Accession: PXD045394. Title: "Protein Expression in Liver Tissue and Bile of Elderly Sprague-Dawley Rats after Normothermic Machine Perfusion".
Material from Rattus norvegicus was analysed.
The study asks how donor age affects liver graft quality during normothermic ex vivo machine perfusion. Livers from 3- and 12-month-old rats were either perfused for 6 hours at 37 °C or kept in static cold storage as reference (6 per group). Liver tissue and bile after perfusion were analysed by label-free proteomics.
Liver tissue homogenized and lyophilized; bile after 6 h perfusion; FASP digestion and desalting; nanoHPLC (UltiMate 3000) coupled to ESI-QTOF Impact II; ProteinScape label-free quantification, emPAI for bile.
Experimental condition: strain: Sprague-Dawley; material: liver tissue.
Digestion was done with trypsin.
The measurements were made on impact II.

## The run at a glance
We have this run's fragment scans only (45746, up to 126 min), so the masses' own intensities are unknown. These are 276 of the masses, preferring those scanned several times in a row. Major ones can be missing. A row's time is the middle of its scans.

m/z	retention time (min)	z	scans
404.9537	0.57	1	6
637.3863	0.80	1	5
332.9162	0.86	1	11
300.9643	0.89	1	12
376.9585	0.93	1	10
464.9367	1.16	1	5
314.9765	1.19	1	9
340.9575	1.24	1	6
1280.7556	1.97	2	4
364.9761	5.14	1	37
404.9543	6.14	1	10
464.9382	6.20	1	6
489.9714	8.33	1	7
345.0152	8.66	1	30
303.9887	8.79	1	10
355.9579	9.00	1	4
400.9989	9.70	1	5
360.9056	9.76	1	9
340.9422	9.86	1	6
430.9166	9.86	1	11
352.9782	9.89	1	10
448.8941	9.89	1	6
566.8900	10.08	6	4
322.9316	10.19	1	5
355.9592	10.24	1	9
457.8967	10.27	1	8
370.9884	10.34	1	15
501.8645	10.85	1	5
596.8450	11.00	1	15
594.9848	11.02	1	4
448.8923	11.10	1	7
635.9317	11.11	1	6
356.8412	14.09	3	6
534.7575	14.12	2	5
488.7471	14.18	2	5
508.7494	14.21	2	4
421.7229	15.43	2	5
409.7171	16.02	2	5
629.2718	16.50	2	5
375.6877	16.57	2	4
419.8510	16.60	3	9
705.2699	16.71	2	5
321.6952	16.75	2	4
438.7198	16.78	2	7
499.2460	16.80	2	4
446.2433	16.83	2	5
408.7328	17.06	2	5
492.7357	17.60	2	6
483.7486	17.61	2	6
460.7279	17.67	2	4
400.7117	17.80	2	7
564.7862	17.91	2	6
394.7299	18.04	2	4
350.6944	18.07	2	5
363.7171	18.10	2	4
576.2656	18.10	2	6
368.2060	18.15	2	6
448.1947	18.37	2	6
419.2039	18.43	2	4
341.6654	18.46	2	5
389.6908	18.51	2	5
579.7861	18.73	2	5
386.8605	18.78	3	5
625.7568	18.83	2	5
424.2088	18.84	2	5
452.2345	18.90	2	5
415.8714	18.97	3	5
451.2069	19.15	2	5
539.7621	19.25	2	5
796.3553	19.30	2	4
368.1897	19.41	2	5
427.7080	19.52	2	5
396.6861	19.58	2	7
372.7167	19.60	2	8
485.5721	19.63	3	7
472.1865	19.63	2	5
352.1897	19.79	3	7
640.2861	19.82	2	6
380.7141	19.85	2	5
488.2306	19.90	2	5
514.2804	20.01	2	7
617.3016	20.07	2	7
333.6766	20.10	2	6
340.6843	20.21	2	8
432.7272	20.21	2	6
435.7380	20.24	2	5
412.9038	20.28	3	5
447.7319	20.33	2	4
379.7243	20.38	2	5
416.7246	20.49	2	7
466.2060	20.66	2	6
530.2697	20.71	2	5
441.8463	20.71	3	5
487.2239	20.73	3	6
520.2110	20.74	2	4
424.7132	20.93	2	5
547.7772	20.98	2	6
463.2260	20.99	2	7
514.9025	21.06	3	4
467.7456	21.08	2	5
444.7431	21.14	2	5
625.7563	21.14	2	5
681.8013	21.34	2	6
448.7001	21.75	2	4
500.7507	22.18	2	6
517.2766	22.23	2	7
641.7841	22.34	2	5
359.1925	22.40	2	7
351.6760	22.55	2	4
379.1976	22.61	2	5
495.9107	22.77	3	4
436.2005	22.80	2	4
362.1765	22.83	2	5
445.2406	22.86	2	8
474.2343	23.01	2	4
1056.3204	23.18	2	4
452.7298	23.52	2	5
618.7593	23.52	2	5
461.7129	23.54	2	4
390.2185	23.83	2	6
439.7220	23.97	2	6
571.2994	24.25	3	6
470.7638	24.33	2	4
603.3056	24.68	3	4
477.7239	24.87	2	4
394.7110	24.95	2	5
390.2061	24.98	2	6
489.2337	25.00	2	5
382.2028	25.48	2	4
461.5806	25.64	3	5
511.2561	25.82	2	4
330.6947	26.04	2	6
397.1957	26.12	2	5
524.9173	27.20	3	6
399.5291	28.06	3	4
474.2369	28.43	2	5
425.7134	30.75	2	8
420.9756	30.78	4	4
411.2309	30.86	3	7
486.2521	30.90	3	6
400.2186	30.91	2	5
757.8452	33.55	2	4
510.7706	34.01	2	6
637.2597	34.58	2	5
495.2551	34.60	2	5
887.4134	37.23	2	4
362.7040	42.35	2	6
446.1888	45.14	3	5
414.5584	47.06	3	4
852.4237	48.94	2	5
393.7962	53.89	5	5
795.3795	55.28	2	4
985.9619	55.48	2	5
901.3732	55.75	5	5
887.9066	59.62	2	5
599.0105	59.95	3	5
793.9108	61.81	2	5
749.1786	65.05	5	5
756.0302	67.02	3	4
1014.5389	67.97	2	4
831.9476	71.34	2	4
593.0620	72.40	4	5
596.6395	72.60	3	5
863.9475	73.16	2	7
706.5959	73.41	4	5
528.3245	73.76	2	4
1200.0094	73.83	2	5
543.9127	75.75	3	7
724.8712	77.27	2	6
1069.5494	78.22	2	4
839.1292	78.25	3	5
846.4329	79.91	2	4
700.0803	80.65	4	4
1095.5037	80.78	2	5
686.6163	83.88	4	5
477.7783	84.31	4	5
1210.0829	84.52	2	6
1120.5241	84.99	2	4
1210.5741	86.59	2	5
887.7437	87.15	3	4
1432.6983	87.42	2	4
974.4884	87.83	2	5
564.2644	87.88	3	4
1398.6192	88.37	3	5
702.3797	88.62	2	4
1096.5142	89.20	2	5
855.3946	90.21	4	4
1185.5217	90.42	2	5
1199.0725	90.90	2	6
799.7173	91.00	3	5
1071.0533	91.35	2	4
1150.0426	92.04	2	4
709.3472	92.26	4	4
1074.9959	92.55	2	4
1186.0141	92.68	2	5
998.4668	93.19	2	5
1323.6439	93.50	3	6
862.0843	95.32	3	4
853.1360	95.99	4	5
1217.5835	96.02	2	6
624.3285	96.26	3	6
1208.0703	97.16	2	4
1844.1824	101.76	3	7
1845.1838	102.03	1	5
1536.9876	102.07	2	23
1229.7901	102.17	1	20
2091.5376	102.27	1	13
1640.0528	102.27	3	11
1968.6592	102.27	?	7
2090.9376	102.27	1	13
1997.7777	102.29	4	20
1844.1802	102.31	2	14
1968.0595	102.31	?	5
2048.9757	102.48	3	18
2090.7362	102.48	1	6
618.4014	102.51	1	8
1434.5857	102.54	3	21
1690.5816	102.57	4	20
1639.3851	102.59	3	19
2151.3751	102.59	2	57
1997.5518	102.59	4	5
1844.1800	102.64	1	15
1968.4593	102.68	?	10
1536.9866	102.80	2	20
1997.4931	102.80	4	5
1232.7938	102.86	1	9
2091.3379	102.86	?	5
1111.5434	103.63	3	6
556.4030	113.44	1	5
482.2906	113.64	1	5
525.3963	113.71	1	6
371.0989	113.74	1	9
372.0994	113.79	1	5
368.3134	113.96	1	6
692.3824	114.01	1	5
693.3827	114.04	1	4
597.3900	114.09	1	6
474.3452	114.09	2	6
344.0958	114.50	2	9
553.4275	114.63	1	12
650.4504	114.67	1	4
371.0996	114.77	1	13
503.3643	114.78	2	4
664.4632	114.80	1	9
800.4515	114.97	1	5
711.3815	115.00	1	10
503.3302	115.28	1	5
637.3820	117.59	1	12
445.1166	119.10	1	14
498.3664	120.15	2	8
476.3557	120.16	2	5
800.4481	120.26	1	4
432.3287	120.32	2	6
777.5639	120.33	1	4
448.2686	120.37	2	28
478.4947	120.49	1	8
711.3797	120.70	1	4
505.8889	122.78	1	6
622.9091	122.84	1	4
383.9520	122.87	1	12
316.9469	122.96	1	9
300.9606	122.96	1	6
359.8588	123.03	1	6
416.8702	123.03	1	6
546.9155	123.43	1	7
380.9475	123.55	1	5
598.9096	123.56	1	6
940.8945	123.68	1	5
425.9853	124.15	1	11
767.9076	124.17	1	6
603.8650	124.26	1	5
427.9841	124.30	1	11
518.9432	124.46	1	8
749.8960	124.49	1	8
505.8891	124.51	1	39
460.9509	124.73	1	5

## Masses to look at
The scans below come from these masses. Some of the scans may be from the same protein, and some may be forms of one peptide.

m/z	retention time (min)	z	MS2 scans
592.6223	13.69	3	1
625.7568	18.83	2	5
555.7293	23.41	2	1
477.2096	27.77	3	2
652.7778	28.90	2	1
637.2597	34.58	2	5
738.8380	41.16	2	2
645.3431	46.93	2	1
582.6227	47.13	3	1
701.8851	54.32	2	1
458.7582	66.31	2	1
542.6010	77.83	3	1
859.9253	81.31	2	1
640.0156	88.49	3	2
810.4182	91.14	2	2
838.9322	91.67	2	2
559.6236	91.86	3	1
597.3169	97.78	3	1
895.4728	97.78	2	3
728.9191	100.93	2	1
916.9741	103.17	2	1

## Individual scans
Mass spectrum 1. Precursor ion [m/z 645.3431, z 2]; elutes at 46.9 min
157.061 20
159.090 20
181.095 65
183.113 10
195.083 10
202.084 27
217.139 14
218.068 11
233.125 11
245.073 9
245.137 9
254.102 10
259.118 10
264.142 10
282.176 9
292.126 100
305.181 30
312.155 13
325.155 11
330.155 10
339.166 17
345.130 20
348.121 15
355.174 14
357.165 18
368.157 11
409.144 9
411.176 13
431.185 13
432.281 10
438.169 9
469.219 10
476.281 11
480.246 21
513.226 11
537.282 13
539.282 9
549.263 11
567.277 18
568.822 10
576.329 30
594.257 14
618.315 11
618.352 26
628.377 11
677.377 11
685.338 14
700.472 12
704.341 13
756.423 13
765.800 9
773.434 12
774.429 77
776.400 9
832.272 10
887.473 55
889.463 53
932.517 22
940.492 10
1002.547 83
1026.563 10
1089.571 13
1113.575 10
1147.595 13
Top hit: AASQNTVWSVVK
P(correct): 0.60
Annotation: 618.352 is y5, 932.517 is y8, 159.090 is imm. W, 1147.595 is y10, 432.281 is y4

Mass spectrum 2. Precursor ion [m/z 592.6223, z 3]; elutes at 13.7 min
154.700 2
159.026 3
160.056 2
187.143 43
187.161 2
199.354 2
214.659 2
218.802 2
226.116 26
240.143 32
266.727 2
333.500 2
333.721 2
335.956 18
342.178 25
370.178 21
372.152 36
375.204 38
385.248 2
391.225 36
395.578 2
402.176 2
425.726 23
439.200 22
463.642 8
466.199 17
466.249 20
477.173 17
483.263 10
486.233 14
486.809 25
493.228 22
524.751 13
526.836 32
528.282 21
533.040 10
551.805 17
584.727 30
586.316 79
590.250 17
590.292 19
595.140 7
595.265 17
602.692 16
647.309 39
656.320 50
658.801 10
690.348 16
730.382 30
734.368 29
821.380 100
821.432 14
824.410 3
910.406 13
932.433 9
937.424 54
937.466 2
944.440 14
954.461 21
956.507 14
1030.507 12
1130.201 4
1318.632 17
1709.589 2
Top hit: KESQLSGPQSSGGASGGGGK
P(correct): 0.90
Annotation: 821.380 is y11, 586.316 is b5, 656.320 is b6-NH3, 647.309 is y9, 375.204 is y5, 730.382 is b7, 590.292 is y8, 937.466 is b9-H2O

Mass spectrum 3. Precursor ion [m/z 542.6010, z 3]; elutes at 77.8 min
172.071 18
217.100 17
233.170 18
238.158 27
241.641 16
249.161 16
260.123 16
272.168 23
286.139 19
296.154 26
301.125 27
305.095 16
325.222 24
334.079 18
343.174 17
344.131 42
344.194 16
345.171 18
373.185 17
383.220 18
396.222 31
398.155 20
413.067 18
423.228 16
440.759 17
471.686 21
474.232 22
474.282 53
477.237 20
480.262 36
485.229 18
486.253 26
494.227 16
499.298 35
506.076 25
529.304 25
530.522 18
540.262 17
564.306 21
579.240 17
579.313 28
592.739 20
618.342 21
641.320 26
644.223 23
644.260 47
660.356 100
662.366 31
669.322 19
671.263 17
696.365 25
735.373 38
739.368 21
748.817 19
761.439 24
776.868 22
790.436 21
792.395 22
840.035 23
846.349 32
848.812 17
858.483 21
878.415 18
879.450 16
Top hit: DMETIGFAVYQVPR
P(correct): 0.90
Annotation: 499.298 is y4, 662.366 is y5, 761.439 is y6, 272.168 is y2, 241.641 is y4-NH3 2+

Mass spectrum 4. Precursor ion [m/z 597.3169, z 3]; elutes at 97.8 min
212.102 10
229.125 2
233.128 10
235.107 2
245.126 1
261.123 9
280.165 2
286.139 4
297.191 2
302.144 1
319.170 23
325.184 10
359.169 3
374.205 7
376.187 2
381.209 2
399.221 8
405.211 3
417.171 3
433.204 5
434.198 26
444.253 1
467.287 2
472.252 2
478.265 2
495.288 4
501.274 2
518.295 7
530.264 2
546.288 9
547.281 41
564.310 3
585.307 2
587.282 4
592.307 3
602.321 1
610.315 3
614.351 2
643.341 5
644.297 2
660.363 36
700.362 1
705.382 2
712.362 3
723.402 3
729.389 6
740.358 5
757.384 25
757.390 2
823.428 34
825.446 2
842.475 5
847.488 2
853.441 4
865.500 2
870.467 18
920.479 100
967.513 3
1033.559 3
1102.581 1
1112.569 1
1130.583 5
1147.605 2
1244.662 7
Top hit: LGLDFPNLPYLIDGSR
P(correct): 0.99
Annotation: 920.479 is y8, 547.281 is y5, 660.363 is y6, 823.428 is y7, 434.198 is y4, 319.170 is y3, 870.467 is b8, 212.102 is int(PN), 325.184 is int(PNL), 233.128 is int(PY-CO), 546.288 is b5, 261.123 is int(PY), 399.221 is b4, 374.205 is int(LPY), 1244.662 is y11, 518.295 is a5, 729.389 is a7, 740.358 is b7-NH3, 643.341 is b6, 1130.583 is b10, 842.475 is a8, 433.204 is int(GLDF), 853.441 is b8-NH3, 286.139 is int(GLD), 359.169 is int(FPN), 1033.559 is y9, 967.513 is b9, 417.171 is y4-NH3, 472.252 is int(FPNL), 757.390 is b7, 381.209 is b4-H2O, 376.187 is int(LDF), 1147.605 is y10, 1102.581 is a10, 245.126 is y2-NH3, 302.144 is y3-NH3, 1112.569 is b10-H2O

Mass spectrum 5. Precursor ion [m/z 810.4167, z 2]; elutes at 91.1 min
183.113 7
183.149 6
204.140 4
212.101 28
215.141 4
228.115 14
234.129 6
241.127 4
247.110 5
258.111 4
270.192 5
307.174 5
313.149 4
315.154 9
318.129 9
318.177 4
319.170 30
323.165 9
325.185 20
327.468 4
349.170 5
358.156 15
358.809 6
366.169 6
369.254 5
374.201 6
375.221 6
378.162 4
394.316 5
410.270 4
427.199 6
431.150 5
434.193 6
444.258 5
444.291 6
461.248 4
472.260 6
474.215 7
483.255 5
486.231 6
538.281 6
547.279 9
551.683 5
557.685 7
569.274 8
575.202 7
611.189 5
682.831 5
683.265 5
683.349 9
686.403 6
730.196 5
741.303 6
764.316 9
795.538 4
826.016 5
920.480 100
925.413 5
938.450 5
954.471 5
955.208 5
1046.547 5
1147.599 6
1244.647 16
Relative to scan 4, the neutral mass is about 170.11 Da lighter. Recurring here: that scan's y3, y4, y5, y8, y10 and y11.
Top hit: LDFPNLPYLIDGSR
P(correct): 0.85
Annotation: 920.480 is y8, 319.170 is y3, 325.185 is int(PNL), 1244.647 is y11, 547.279 is y5, 569.274 is b5-H2O, 1147.599 is y10, 374.201 is int(LPY), 434.193 is y4

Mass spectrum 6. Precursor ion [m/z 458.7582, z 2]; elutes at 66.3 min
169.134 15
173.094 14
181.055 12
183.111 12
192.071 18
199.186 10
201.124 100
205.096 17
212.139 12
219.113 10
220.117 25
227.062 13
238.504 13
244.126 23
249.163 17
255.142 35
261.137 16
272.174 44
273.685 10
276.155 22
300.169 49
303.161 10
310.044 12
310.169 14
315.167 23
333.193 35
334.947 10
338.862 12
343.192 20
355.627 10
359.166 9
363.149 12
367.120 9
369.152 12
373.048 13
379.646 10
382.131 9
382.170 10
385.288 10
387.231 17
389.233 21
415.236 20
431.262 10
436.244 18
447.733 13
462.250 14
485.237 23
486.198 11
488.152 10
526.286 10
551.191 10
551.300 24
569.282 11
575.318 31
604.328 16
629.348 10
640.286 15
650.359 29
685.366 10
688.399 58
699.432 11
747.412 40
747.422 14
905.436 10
Top hit: DLIWLEK
P(correct): 0.70
Annotation: 201.124 is a2, 688.399 is y5, 575.318 is y4, 276.155 is y2, 389.233 is y3

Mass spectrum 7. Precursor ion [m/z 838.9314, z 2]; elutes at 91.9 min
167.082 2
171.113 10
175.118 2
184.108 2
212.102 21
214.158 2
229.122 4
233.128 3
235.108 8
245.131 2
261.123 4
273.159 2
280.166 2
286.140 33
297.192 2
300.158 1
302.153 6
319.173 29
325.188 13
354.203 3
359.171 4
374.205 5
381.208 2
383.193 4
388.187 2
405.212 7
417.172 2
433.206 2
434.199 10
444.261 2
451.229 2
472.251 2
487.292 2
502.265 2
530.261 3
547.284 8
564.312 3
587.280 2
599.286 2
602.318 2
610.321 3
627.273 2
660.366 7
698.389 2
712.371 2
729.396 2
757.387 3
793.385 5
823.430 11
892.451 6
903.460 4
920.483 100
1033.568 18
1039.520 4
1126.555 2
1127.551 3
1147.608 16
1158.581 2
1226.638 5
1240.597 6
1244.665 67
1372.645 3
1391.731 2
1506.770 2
Against scan 5, the neutral mass is about 57.03 Da heavier. Recurring here: scan 5's y3, y4, y5, y8, y10 and y11.
Top hit: GLDFPNLPYLIDGSR
P(correct): 0.99
Annotation: 920.483 is y8, 1244.665 is y11, 286.140 is b3, 319.173 is y3, 212.102 is int(PN), 1033.568 is y9, 1147.608 is y10, 325.188 is int(PNL), 823.430 is y7, 434.199 is y4, 171.113 is b2, 547.284 is y5, 660.366 is y6, 405.212 is a4, 374.205 is int(LPY), 1226.638 is b11-NH3, 359.171 is int(FPN), 261.123 is int(PY), 903.460 is y8-NH3, 233.128 is int(PY-CO), 757.387 is b7, 530.261 is b5, 502.265 is a5, 698.389 is int(PNLPYL), 1391.731 is y12, 1506.770 is y13, 184.108 is int(PN-CO), 602.318 is int(PYLID), 627.273 is b6-NH3, 417.172 is y4-NH3, 729.396 is a7, 487.292 is int(LPYL), 245.131 is int(FP), 175.118 is y1, 433.206 is b4

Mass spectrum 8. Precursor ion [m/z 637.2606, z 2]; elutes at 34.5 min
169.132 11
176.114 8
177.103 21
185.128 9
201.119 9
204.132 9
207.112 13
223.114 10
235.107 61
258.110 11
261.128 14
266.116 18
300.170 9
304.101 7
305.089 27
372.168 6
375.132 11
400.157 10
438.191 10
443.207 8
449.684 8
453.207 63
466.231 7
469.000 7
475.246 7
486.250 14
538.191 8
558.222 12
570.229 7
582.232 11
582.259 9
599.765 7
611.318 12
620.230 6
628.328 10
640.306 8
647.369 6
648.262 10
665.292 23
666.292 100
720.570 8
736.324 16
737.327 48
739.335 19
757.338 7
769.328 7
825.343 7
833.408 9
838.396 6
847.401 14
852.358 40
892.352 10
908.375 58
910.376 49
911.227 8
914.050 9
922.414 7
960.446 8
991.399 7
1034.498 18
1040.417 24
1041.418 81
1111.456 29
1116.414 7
Top hit: YAMGDAPDYDR
P(correct): 0.99
Annotation: 453.207 is y3, 235.107 is b2, 908.375 is y8, 665.292 is y5, 736.324 is y6, 207.112 is a2, 375.132 is int(AMGD), 648.262 is y5-NH3, 538.191 is b5

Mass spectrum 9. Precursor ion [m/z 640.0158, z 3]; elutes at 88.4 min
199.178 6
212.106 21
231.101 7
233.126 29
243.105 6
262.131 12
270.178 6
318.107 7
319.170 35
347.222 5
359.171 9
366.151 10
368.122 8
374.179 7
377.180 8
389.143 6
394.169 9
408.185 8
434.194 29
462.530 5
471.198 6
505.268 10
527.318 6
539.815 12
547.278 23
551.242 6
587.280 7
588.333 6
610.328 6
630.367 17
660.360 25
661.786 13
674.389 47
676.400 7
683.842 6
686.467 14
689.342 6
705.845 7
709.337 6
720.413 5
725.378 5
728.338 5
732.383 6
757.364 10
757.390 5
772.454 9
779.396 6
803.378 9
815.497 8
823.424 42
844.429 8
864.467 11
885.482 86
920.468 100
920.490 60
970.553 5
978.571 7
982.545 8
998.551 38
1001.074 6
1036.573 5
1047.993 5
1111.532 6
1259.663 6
Against scan 4, this peptide measures about 128.10 Da heavier. Recurring here: that scan's y3, y4, y5, y6, y7 and y8. Moved by the same mass: that scan's b4 to 527.318 (b5 here), b5 to 674.389 (b6 here), b7 to 885.482 (b8 here), b8 to 998.551 (b9 here).
Top hit: KLGLDFPNLPYLIDGSR
P(correct): 0.99
Annotation: 885.482 is b8, 920.490 is y8, 674.389 is b6, 823.424 is y7, 998.551 is b9, 319.170 is y3, 434.194 is y4, 660.360 is y6, 547.278 is y5, 359.171 is int(FPN), 527.318 is b5

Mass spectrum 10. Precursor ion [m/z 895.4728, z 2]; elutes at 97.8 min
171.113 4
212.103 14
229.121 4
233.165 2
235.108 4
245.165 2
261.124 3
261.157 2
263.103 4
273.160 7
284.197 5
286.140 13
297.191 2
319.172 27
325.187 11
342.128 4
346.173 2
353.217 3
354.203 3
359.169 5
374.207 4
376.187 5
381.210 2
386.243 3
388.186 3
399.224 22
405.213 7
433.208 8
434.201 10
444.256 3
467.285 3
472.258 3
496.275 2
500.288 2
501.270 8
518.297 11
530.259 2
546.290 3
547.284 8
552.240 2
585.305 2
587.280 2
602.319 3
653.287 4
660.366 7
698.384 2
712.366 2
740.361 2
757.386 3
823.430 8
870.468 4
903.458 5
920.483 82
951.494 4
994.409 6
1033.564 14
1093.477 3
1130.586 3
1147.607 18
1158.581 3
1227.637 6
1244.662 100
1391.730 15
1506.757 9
Same neutral mass as scan 4, in a different charge state and at about the same time. The peaks in common include scan 4's y4, y5, y6, y7, y8, y9, y10 and y11.
Top hit: LGLDFPNLPYLIDGSR
P(correct): 0.99
Annotation: 1244.662 is y11, 920.483 is y8, 319.172 is y3, 399.224 is b4, 1147.607 is y10, 1391.730 is y12, 1033.564 is y9, 212.103 is int(PN), 286.140 is int(GLD), 518.297 is a5, 325.187 is int(PNL), 434.201 is y4, 1506.757 is y13, 823.430 is y7, 547.284 is y5, 433.208 is int(GLDF), 660.366 is y6, 1227.637 is y11-NH3, 376.187 is int(LDF), 903.458 is y8-NH3, 359.169 is int(FPN), 284.197 is b3, 374.207 is int(LPY), 235.108 is int(DF-CO), 171.113 is b2, 870.468 is b8, 263.103 is int(DF), 546.290 is b5, 757.386 is b7, 261.124 is int(PY), 472.258 is int(FPNL), 602.319 is int(PYLID), 1130.586 is b10, 740.361 is b7-NH3, 530.259 is y5-NH3, 698.384 is int(PNLPYL), 585.305 is int(PNLPY), 381.210 is b4-H2O
Probable co-eluting peptide: HGEEVTPEDVLSAAMYPDVFAQFK, charge 3, m/z 894.08; its peaks: 552.240 is b5, 653.287 is b6, 951.494 is y8, 994.409 is b9, 1093.477 is b10

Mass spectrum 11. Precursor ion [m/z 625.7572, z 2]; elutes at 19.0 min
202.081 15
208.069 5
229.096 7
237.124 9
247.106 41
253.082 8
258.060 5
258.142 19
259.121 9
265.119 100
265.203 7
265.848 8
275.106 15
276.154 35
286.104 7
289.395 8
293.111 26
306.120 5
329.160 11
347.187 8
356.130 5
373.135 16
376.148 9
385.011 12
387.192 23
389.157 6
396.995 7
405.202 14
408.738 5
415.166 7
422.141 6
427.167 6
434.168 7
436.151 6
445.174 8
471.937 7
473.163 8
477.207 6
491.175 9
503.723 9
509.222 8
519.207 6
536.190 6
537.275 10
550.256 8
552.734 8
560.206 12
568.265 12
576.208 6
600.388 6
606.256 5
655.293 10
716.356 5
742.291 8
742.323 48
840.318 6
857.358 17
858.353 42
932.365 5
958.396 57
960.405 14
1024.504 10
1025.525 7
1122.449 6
Top hit: EYTDSSYEEK
P(correct): 0.99
Annotation: 265.119 is a2, 958.396 is y8, 742.323 is y6, 276.154 is y2, 293.111 is b2, 387.192 is y3-H2O, 258.142 is y2-H2O, 857.358 is y7, 275.106 is b2-H2O, 405.202 is y3, 568.265 is y4, 655.293 is y5, 491.175 is b4-H2O, 376.148 is b3-H2O, 550.256 is y4-H2O, 840.318 is y7-NH3

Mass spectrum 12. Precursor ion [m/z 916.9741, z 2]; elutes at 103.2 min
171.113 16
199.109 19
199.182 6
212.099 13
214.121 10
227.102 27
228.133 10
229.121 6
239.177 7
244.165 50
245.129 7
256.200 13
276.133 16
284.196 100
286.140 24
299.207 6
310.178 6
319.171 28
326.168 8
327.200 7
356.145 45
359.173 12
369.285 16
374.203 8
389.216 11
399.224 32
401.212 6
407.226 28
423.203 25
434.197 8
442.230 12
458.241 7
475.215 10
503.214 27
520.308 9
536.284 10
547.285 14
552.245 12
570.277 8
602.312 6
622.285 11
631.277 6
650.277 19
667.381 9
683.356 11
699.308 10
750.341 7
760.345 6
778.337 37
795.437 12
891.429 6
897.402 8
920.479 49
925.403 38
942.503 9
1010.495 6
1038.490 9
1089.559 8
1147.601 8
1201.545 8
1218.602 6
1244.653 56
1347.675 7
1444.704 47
Top hit: (+43.01)-LGLDFPNLPYLIDGSR
P(correct): 0.45
Annotation: 1244.653 is y11, 920.479 is y8, 319.171 is y3, 547.285 is y5, 442.230 is b4, 214.121 is b2, 1147.601 is y10, 434.197 is y4, 327.200 is b3, 245.129 is y2-NH3, 299.207 is a3

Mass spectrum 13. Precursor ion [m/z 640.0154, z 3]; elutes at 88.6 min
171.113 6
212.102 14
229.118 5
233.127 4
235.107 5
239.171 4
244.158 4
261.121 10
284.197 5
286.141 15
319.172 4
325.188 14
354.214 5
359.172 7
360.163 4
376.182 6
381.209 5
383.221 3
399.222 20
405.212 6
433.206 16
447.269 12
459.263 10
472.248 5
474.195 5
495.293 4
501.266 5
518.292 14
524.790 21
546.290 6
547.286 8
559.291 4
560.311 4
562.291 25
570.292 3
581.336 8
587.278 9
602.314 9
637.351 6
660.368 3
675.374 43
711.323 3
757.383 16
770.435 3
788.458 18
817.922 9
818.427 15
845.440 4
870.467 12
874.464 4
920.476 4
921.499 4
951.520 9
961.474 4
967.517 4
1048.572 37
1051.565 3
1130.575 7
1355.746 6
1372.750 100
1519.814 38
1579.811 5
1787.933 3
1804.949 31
Against scan 10, this peptide measures about 128.09 Da heavier. Shared peaks include that scan's b2, b3, b4, b5, b7, b8 and b10. Moved by the same mass: scan 10's y3 to 447.269 (y4 here), y4 to 562.291 (y5 here), y5 to 675.374 (y6 here), y6 to 788.458 (y7 here), y7 to 951.520 (y8 here).
Top hit: LGLDFPNLPYLIDGSRK
P(correct): 0.99
Annotation: 1372.750 is y12, 675.374 is y6, 1519.814 is y13, 1048.572 is y9, 1804.949 is y16, 562.291 is y5, 524.790 is y9 2+, 399.222 is b4, 788.458 is y7, 433.206 is int(GLDF), 757.383 is b7, 818.427 is y14 2+ iso1, 286.141 is int(GLD), 518.292 is a5, 212.102 is int(PN), 870.467 is b8, 447.269 is y4, 261.121 is int(PY), 951.520 is y8, 817.922 is y14 2+, 602.314 is int(PYLID), 581.336 is y10 2+, 1130.575 is b10, 359.172 is int(FPN), 171.113 is b2, 546.290 is b5, 376.182 is int(LDF), 284.197 is b3, 229.118 is int(LD), 474.195 is int(DFPN), 381.209 is b4-H2O, 967.517 is b9, 874.464 is y15 2+, 233.127 is int(PY-CO), 1787.933 is y16-NH3

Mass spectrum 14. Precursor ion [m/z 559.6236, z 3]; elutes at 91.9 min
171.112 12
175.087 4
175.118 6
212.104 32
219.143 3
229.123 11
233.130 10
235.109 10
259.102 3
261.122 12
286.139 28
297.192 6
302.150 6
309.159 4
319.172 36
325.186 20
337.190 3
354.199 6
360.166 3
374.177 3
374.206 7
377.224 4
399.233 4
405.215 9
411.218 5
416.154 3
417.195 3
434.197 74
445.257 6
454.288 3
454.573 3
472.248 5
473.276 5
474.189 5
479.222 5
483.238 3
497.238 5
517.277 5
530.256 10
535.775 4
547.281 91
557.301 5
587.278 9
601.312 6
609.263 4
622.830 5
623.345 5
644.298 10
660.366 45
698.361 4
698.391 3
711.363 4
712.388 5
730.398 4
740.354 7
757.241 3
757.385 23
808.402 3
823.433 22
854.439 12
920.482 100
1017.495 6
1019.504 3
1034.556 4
Same neutral mass as scan 7, in a different charge state and at about the same time. The peaks in common include scan 7's b7, y1, y3, y4, y5, y6, y7 and y8.
Top hit: GLDFPNLPYLIDGSR
P(correct): 0.99
Annotation: 920.482 is y8, 547.281 is y5, 434.197 is y4, 660.366 is y6, 319.172 is y3, 212.104 is int(PN), 286.139 is b3, 757.385 is b7, 823.433 is y7, 325.186 is int(PNL), 171.112 is b2, 261.122 is int(PY), 854.439 is b8, 644.298 is b6, 530.256 is b5, 374.206 is int(LPY), 740.354 is b7-NH3, 1017.495 is b9, 175.118 is y1, 302.150 is y3-NH3, 622.830 is y11 2+

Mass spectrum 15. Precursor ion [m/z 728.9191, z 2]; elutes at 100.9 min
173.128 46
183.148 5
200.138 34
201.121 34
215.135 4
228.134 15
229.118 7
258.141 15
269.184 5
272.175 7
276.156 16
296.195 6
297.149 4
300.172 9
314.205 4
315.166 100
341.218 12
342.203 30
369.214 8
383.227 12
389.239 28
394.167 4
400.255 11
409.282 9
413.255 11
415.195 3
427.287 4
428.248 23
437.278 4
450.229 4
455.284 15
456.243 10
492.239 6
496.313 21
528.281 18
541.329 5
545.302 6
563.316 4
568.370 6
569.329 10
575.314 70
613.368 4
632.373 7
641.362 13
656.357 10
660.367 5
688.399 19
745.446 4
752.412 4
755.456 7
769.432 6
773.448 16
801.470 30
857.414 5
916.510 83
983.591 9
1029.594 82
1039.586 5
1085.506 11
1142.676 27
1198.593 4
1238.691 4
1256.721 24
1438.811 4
Top hit: SLNLLDLIWLEK
P(correct): 0.99
Annotation: 315.166 is b3, 916.510 is y7, 1029.594 is y8, 575.314 is y4, 173.128 is a2, 200.138 is int(LN-CO), 201.121 is b2, 342.203 is int(LLD), 801.470 is y6, 389.239 is y3, 1142.676 is y9, 1256.721 is y10, 428.248 is b4, 688.399 is y5, 528.281 is int(DLIW), 276.156 is y2, 258.141 is y2-H2O, 228.134 is int(LN), 455.284 is int(LLDL), 341.218 is int(LNL), 413.255 is int(LIW), 400.255 is a4, 456.243 is int(NLLD), 656.357 is b6, 229.118 is int(LD), 769.432 is b7, 541.329 is b5, 1238.691 is y10-H2O, 297.149 is b3-H2O, 752.412 is b7-NH3

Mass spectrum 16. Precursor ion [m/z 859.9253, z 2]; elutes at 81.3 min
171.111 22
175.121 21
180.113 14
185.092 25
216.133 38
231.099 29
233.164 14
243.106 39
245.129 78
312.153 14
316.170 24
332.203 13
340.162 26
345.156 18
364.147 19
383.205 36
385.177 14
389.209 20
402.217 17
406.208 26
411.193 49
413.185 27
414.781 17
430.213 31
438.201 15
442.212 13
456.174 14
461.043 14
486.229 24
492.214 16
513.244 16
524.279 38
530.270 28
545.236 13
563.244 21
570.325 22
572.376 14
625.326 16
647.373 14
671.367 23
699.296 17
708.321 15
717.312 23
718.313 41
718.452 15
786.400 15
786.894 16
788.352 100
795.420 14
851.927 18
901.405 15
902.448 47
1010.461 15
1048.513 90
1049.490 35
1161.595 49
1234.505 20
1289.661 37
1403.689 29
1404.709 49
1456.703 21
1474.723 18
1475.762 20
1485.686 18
Top hit: FPANGALFLAYEYSR
P(correct): 0.99
Annotation: 788.352 is y6, 1048.513 is y8, 245.129 is b2, 1161.595 is y9, 1289.661 is y11, 430.213 is b4, 1403.689 is y12, 413.185 is b4-NH3, 340.162 is int(PANG), 316.170 is b3, 717.312 is y5, 175.121 is y1, 1456.703 is y13-H2O, 1474.723 is y13, 402.217 is a4, 699.296 is y5-H2O, 786.400 is y14 2+, 442.212 is y7-H2O 2+

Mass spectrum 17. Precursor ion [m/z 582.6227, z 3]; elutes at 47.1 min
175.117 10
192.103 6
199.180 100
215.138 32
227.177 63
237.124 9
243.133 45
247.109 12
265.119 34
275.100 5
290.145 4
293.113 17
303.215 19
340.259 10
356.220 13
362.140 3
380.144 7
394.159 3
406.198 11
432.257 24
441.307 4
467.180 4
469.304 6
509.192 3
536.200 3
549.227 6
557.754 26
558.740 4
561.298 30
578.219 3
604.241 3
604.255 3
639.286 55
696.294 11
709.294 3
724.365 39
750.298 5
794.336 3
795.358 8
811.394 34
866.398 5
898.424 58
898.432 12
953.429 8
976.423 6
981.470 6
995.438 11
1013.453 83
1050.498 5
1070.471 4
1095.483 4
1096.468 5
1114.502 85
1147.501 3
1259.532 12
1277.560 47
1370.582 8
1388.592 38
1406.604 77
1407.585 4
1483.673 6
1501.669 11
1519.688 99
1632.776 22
Top hit: LLLEYTDSSYEEKR
P(correct): 0.99
Annotation: 199.180 is a2, 1519.688 is y12, 1114.502 is y9, 1013.453 is y8, 1406.604 is y11, 227.177 is b2, 898.424 is y7, 639.286 is y10 2+, 1277.560 is y10, 243.133 is int(LE), 724.365 is y5, 1388.592 is y11-H2O, 811.394 is y6, 265.119 is int(YT), 215.138 is int(LE-CO), 561.298 is y4, 557.754 is y9 2+, 432.257 is y3, 1632.776 is y13, 303.215 is y2, 293.113 is int(EY), 356.220 is int(LLE), 247.109 is int(YT-H2O), 406.198 is y6 2+, 1501.669 is y12-H2O, 995.438 is y8-H2O, 175.117 is y1, 340.259 is b3, 237.124 is int(YT-CO), 380.144 is int(YTD), 469.304 is b4, 275.100 is int(EY-H2O), 467.180 is int(YTDS), 441.307 is a4, 394.159 is int(EYT)

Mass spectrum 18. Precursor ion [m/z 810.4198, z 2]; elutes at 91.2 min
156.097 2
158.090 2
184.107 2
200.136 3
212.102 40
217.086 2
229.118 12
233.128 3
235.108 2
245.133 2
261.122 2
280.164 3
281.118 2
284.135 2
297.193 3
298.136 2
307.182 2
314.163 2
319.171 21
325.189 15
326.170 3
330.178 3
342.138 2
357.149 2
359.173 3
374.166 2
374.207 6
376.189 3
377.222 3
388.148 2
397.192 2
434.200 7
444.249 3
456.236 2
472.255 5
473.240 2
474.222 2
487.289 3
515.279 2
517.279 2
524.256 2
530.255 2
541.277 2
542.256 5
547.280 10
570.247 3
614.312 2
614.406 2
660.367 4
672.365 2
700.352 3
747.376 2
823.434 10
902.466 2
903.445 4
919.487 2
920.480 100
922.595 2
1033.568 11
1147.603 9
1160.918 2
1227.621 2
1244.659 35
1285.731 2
Same precursor as scan 5 and at about the same time. Shared peaks include scan 5's y3, y4, y5, y8, y10 and y11.
Top hit: LDFPNLPYLIDGSR
P(correct): 0.99
Annotation: 920.480 is y8, 212.102 is int(PN), 1244.659 is y11, 319.171 is y3, 325.189 is int(PNL), 229.118 is b2, 1033.568 is y9, 823.434 is y7, 547.280 is y5, 1147.603 is y10, 434.200 is y4, 374.207 is int(LPY), 472.255 is int(FPNL), 903.445 is y8-NH3, 660.367 is y6, 376.189 is b3, 359.173 is int(FPN), 487.289 is int(LPYL), 570.247 is b5-NH3, 233.128 is int(PY-CO), 184.107 is int(PN-CO), 473.240 is b4, 261.122 is int(PY), 902.466 is y8-H2O, 1227.621 is y11-NH3, 517.279 is y9 2+, 530.255 is y5-NH3, 158.090 is y1-NH3, 614.312 is y11-NH3 2+

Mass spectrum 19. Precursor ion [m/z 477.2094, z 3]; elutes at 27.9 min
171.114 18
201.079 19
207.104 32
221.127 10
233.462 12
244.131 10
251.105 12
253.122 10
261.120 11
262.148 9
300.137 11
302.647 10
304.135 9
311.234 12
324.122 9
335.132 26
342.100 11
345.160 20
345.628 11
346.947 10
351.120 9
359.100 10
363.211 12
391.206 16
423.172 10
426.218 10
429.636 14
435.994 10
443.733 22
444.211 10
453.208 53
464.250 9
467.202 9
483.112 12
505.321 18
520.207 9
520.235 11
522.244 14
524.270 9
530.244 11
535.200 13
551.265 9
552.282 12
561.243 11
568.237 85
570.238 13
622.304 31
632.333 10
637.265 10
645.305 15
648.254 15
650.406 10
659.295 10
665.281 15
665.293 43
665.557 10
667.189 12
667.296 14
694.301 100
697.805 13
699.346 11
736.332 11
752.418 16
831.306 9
Relative to scan 8, the neutral mass is about 156.10 Da heavier. Shared peaks include that scan's y3, y5 and y6. Shifted by that mass: that scan's b2 to 391.206 (b3 here), b5 to 694.301 (b6 here).
Top hit: RYAMGDAPDYDR
P(correct): 0.99
Annotation: 694.301 is b6, 568.237 is y4, 453.208 is y3, 665.293 is y5, 391.206 is b3, 648.254 is y5-NH3, 522.244 is b4, 363.211 is a3, 736.332 is y6, 423.172 is int(YAMG), 637.265 is y11 2+, 520.207 is y9 2+

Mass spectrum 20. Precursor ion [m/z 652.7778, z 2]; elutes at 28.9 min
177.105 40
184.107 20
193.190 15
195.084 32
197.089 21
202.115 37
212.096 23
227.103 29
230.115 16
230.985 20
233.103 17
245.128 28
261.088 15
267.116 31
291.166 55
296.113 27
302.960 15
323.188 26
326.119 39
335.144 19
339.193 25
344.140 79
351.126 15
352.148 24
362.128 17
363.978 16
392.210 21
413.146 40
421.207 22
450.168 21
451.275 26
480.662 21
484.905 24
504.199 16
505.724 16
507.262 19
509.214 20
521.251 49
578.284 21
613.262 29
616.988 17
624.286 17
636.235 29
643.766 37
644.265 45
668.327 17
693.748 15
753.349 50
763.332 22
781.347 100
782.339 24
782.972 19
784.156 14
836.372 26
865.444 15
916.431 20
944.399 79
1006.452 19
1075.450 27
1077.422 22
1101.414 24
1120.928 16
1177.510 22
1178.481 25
Top hit: QTMYEMETSGK
P(correct): 0.99
Annotation: 781.347 is y7, 944.399 is y8, 291.166 is y3, 521.251 is y5, 644.265 is prec-NH3 2+, 202.115 is a2, 643.766 is prec-H2O 2+, 636.235 is b5-NH3, 1075.450 is y9, 1101.414 is b9, 763.332 is y7-H2O, 392.210 is y4, 230.115 is b2

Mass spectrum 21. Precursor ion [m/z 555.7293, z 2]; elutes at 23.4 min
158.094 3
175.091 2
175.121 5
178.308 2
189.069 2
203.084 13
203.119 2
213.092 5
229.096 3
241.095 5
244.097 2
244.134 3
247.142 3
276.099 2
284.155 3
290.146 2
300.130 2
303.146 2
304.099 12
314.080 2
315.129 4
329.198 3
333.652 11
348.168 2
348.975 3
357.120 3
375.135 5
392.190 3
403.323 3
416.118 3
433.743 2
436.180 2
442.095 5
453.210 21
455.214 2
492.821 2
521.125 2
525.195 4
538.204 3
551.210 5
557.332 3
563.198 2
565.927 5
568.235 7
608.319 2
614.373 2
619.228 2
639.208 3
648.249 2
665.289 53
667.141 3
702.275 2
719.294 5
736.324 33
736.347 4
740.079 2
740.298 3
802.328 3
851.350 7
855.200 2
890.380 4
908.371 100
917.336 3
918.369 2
Compared with scan 8, this peptide measures about 163.06 Da lighter. The peaks in common include that scan's y3, y5, y6 and y8. Shifted by that mass: scan 8's b5 to 375.135 (b4 here).
Top hit: AMGDAPDYDR
P(correct): 0.99
Annotation: 908.371 is y8, 665.289 is y5, 736.324 is y6, 453.210 is y3, 203.084 is b2, 568.235 is y4, 851.350 is y7, 551.210 is y4-NH3, 175.121 is y1, 719.294 is y6-NH3, 375.135 is b4, 158.094 is y1-NH3, 357.120 is b4-H2O, 175.091 is a2, 189.069 is int(MG), 436.180 is y3-NH3, 290.146 is y2

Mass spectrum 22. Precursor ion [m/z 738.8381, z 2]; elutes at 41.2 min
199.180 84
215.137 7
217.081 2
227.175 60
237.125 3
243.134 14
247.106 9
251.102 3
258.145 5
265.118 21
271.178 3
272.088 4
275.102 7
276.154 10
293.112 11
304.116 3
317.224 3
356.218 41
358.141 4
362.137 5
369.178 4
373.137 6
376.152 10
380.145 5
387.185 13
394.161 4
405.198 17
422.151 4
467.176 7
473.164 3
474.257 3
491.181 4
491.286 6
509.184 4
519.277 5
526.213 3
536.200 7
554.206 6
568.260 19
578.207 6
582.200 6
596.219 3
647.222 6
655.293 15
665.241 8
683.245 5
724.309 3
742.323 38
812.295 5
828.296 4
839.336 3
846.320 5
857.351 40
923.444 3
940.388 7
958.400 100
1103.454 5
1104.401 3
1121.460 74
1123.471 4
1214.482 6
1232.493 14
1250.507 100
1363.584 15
Against scan 11, the neutral mass is about 226.16 Da heavier. The peaks in common include scan 11's y2, y3, y4, y5, y6, y7 and y8. Moved by the same mass: scan 11's b2 to 519.277 (b4 here).
Top hit: LLEYTDSSYEEK
P(correct): 0.99
Annotation: 958.400 is y8, 1250.507 is y10, 199.180 is a2, 1121.460 is y9, 227.175 is b2, 356.218 is b3, 857.351 is y7, 742.323 is y6, 265.118 is int(YT), 568.260 is y4, 405.198 is y3, 1363.584 is y11, 655.293 is y5, 243.134 is int(LE), 1232.493 is y10-H2O, 387.185 is y3-H2O, 293.112 is int(EY), 276.154 is y2, 376.152 is int(EYT-H2O), 247.106 is int(YT-H2O), 940.388 is y8-H2O, 215.137 is int(LE-CO), 275.102 is int(EY-H2O), 467.176 is int(YTDS), 491.286 is a4, 258.145 is y2-H2O, 1103.454 is y9-H2O, 362.137 is int(YTD-H2O), 380.145 is int(YTD), 519.277 is b4, 394.161 is int(EYT), 509.184 is int(EYTD), 251.102 is int(SY), 724.309 is y6-H2O, 839.336 is y7-H2O, 237.125 is int(YT-CO), 217.081 is int(TD)

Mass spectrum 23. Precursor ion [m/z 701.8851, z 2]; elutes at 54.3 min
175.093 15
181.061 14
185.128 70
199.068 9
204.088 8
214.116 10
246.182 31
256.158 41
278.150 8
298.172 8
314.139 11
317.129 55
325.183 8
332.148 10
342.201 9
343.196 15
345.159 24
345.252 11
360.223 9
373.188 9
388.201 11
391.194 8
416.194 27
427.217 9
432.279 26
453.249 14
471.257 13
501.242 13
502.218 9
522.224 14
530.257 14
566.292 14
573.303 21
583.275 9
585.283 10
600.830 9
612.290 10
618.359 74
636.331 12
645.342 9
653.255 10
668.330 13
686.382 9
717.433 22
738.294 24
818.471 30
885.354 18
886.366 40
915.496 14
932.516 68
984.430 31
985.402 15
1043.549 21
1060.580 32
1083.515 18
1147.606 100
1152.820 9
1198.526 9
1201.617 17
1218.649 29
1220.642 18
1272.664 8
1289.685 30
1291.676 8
Top hit: IAASQNTVWSVVK
P(correct): 0.99
Annotation: 1147.606 is y10, 618.359 is y5, 185.128 is b2, 932.516 is y8, 1060.580 is y9, 246.182 is y2, 818.471 is y7, 1289.685 is y12, 1218.649 is y11, 432.279 is y4, 717.433 is y6, 1043.549 is y9-NH3, 1201.617 is y11-NH3, 343.196 is b4, 915.496 is y8-NH3, 453.249 is b5-H2O, 471.257 is b5, 668.330 is b7-H2O, 501.242 is int(NTVW), 636.331 is y12-H2O 2+, 345.252 is y3, 645.342 is y12 2+, 373.188 is int(VWS), 600.830 is y11-H2O 2+, 325.183 is b4-H2O, 1272.664 is y12-NH3

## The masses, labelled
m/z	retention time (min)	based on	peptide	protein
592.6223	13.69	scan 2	KESQLSGPQSSGGASGGGGK	Afg3l2
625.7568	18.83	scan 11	EYTDSSYEEK	Gstm1 (or a close relative)
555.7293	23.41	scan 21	AMGDAPDYDR	Gstm1
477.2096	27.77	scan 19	RYAMGDAPDYDR	Gstm1
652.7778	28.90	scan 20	QTMYEMETSGK	Slc25a15
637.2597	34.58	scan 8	YAMGDAPDYDR	Gstm1
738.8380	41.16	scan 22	LLEYTDSSYEEK	Gstm1 (or a close relative)
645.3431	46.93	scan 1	AASQNTVWSVVK (uncertain)	Slc25a15, if the peptide is right
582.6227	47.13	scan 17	LLLEYTDSSYEEKR	Gstm1 (or a close relative)
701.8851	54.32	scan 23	IAASQNTVWSVVK	Slc25a15
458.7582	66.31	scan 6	DLIWLEK (uncertain)	Mt-nd5, if the peptide is right
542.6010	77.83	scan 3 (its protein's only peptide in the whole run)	DMETIGFAVYQVPR	Capn1 (rests on one peptide)
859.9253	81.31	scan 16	FPANGALFLAYEYSR	Slc25a15
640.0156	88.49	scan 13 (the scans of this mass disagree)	LGLDFPNLPYLIDGSRK	Gstm1
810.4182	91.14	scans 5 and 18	LDFPNLPYLIDGSR	Gstm1
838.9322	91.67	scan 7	GLDFPNLPYLIDGSR	Gstm1
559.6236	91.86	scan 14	GLDFPNLPYLIDGSR	Gstm1
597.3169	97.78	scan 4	LGLDFPNLPYLIDGSR	Gstm1
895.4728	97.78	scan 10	LGLDFPNLPYLIDGSR	Gstm1
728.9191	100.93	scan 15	SLNLLDLIWLEK	Mt-nd5
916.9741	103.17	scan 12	(+43.01)-LGLDFPNLPYLIDGSR (only a guess)	Gstm1, if the peptide is right

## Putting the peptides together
- Scans 4, 5, 7, 8, 9, 10, 11, 13, 14, 17, 18, 19, 21 and 22: 11 peptides of Glutathione S-transferase Mu 1 (Gstm1, P04905). These scans cover residues 19-43 and 52-69 of its 218 residues. 3 of the peptides could also come from a close relative. Scan 12 may belong here too.
- Scans 16, 20 and 23: 3 peptides of Mitochondrial ornithine transporter 1 (Slc25a15, A0A0G2K309). These scans cover residues 135-158 and 277-291 of its 301 residues. Scan 1 may belong here too.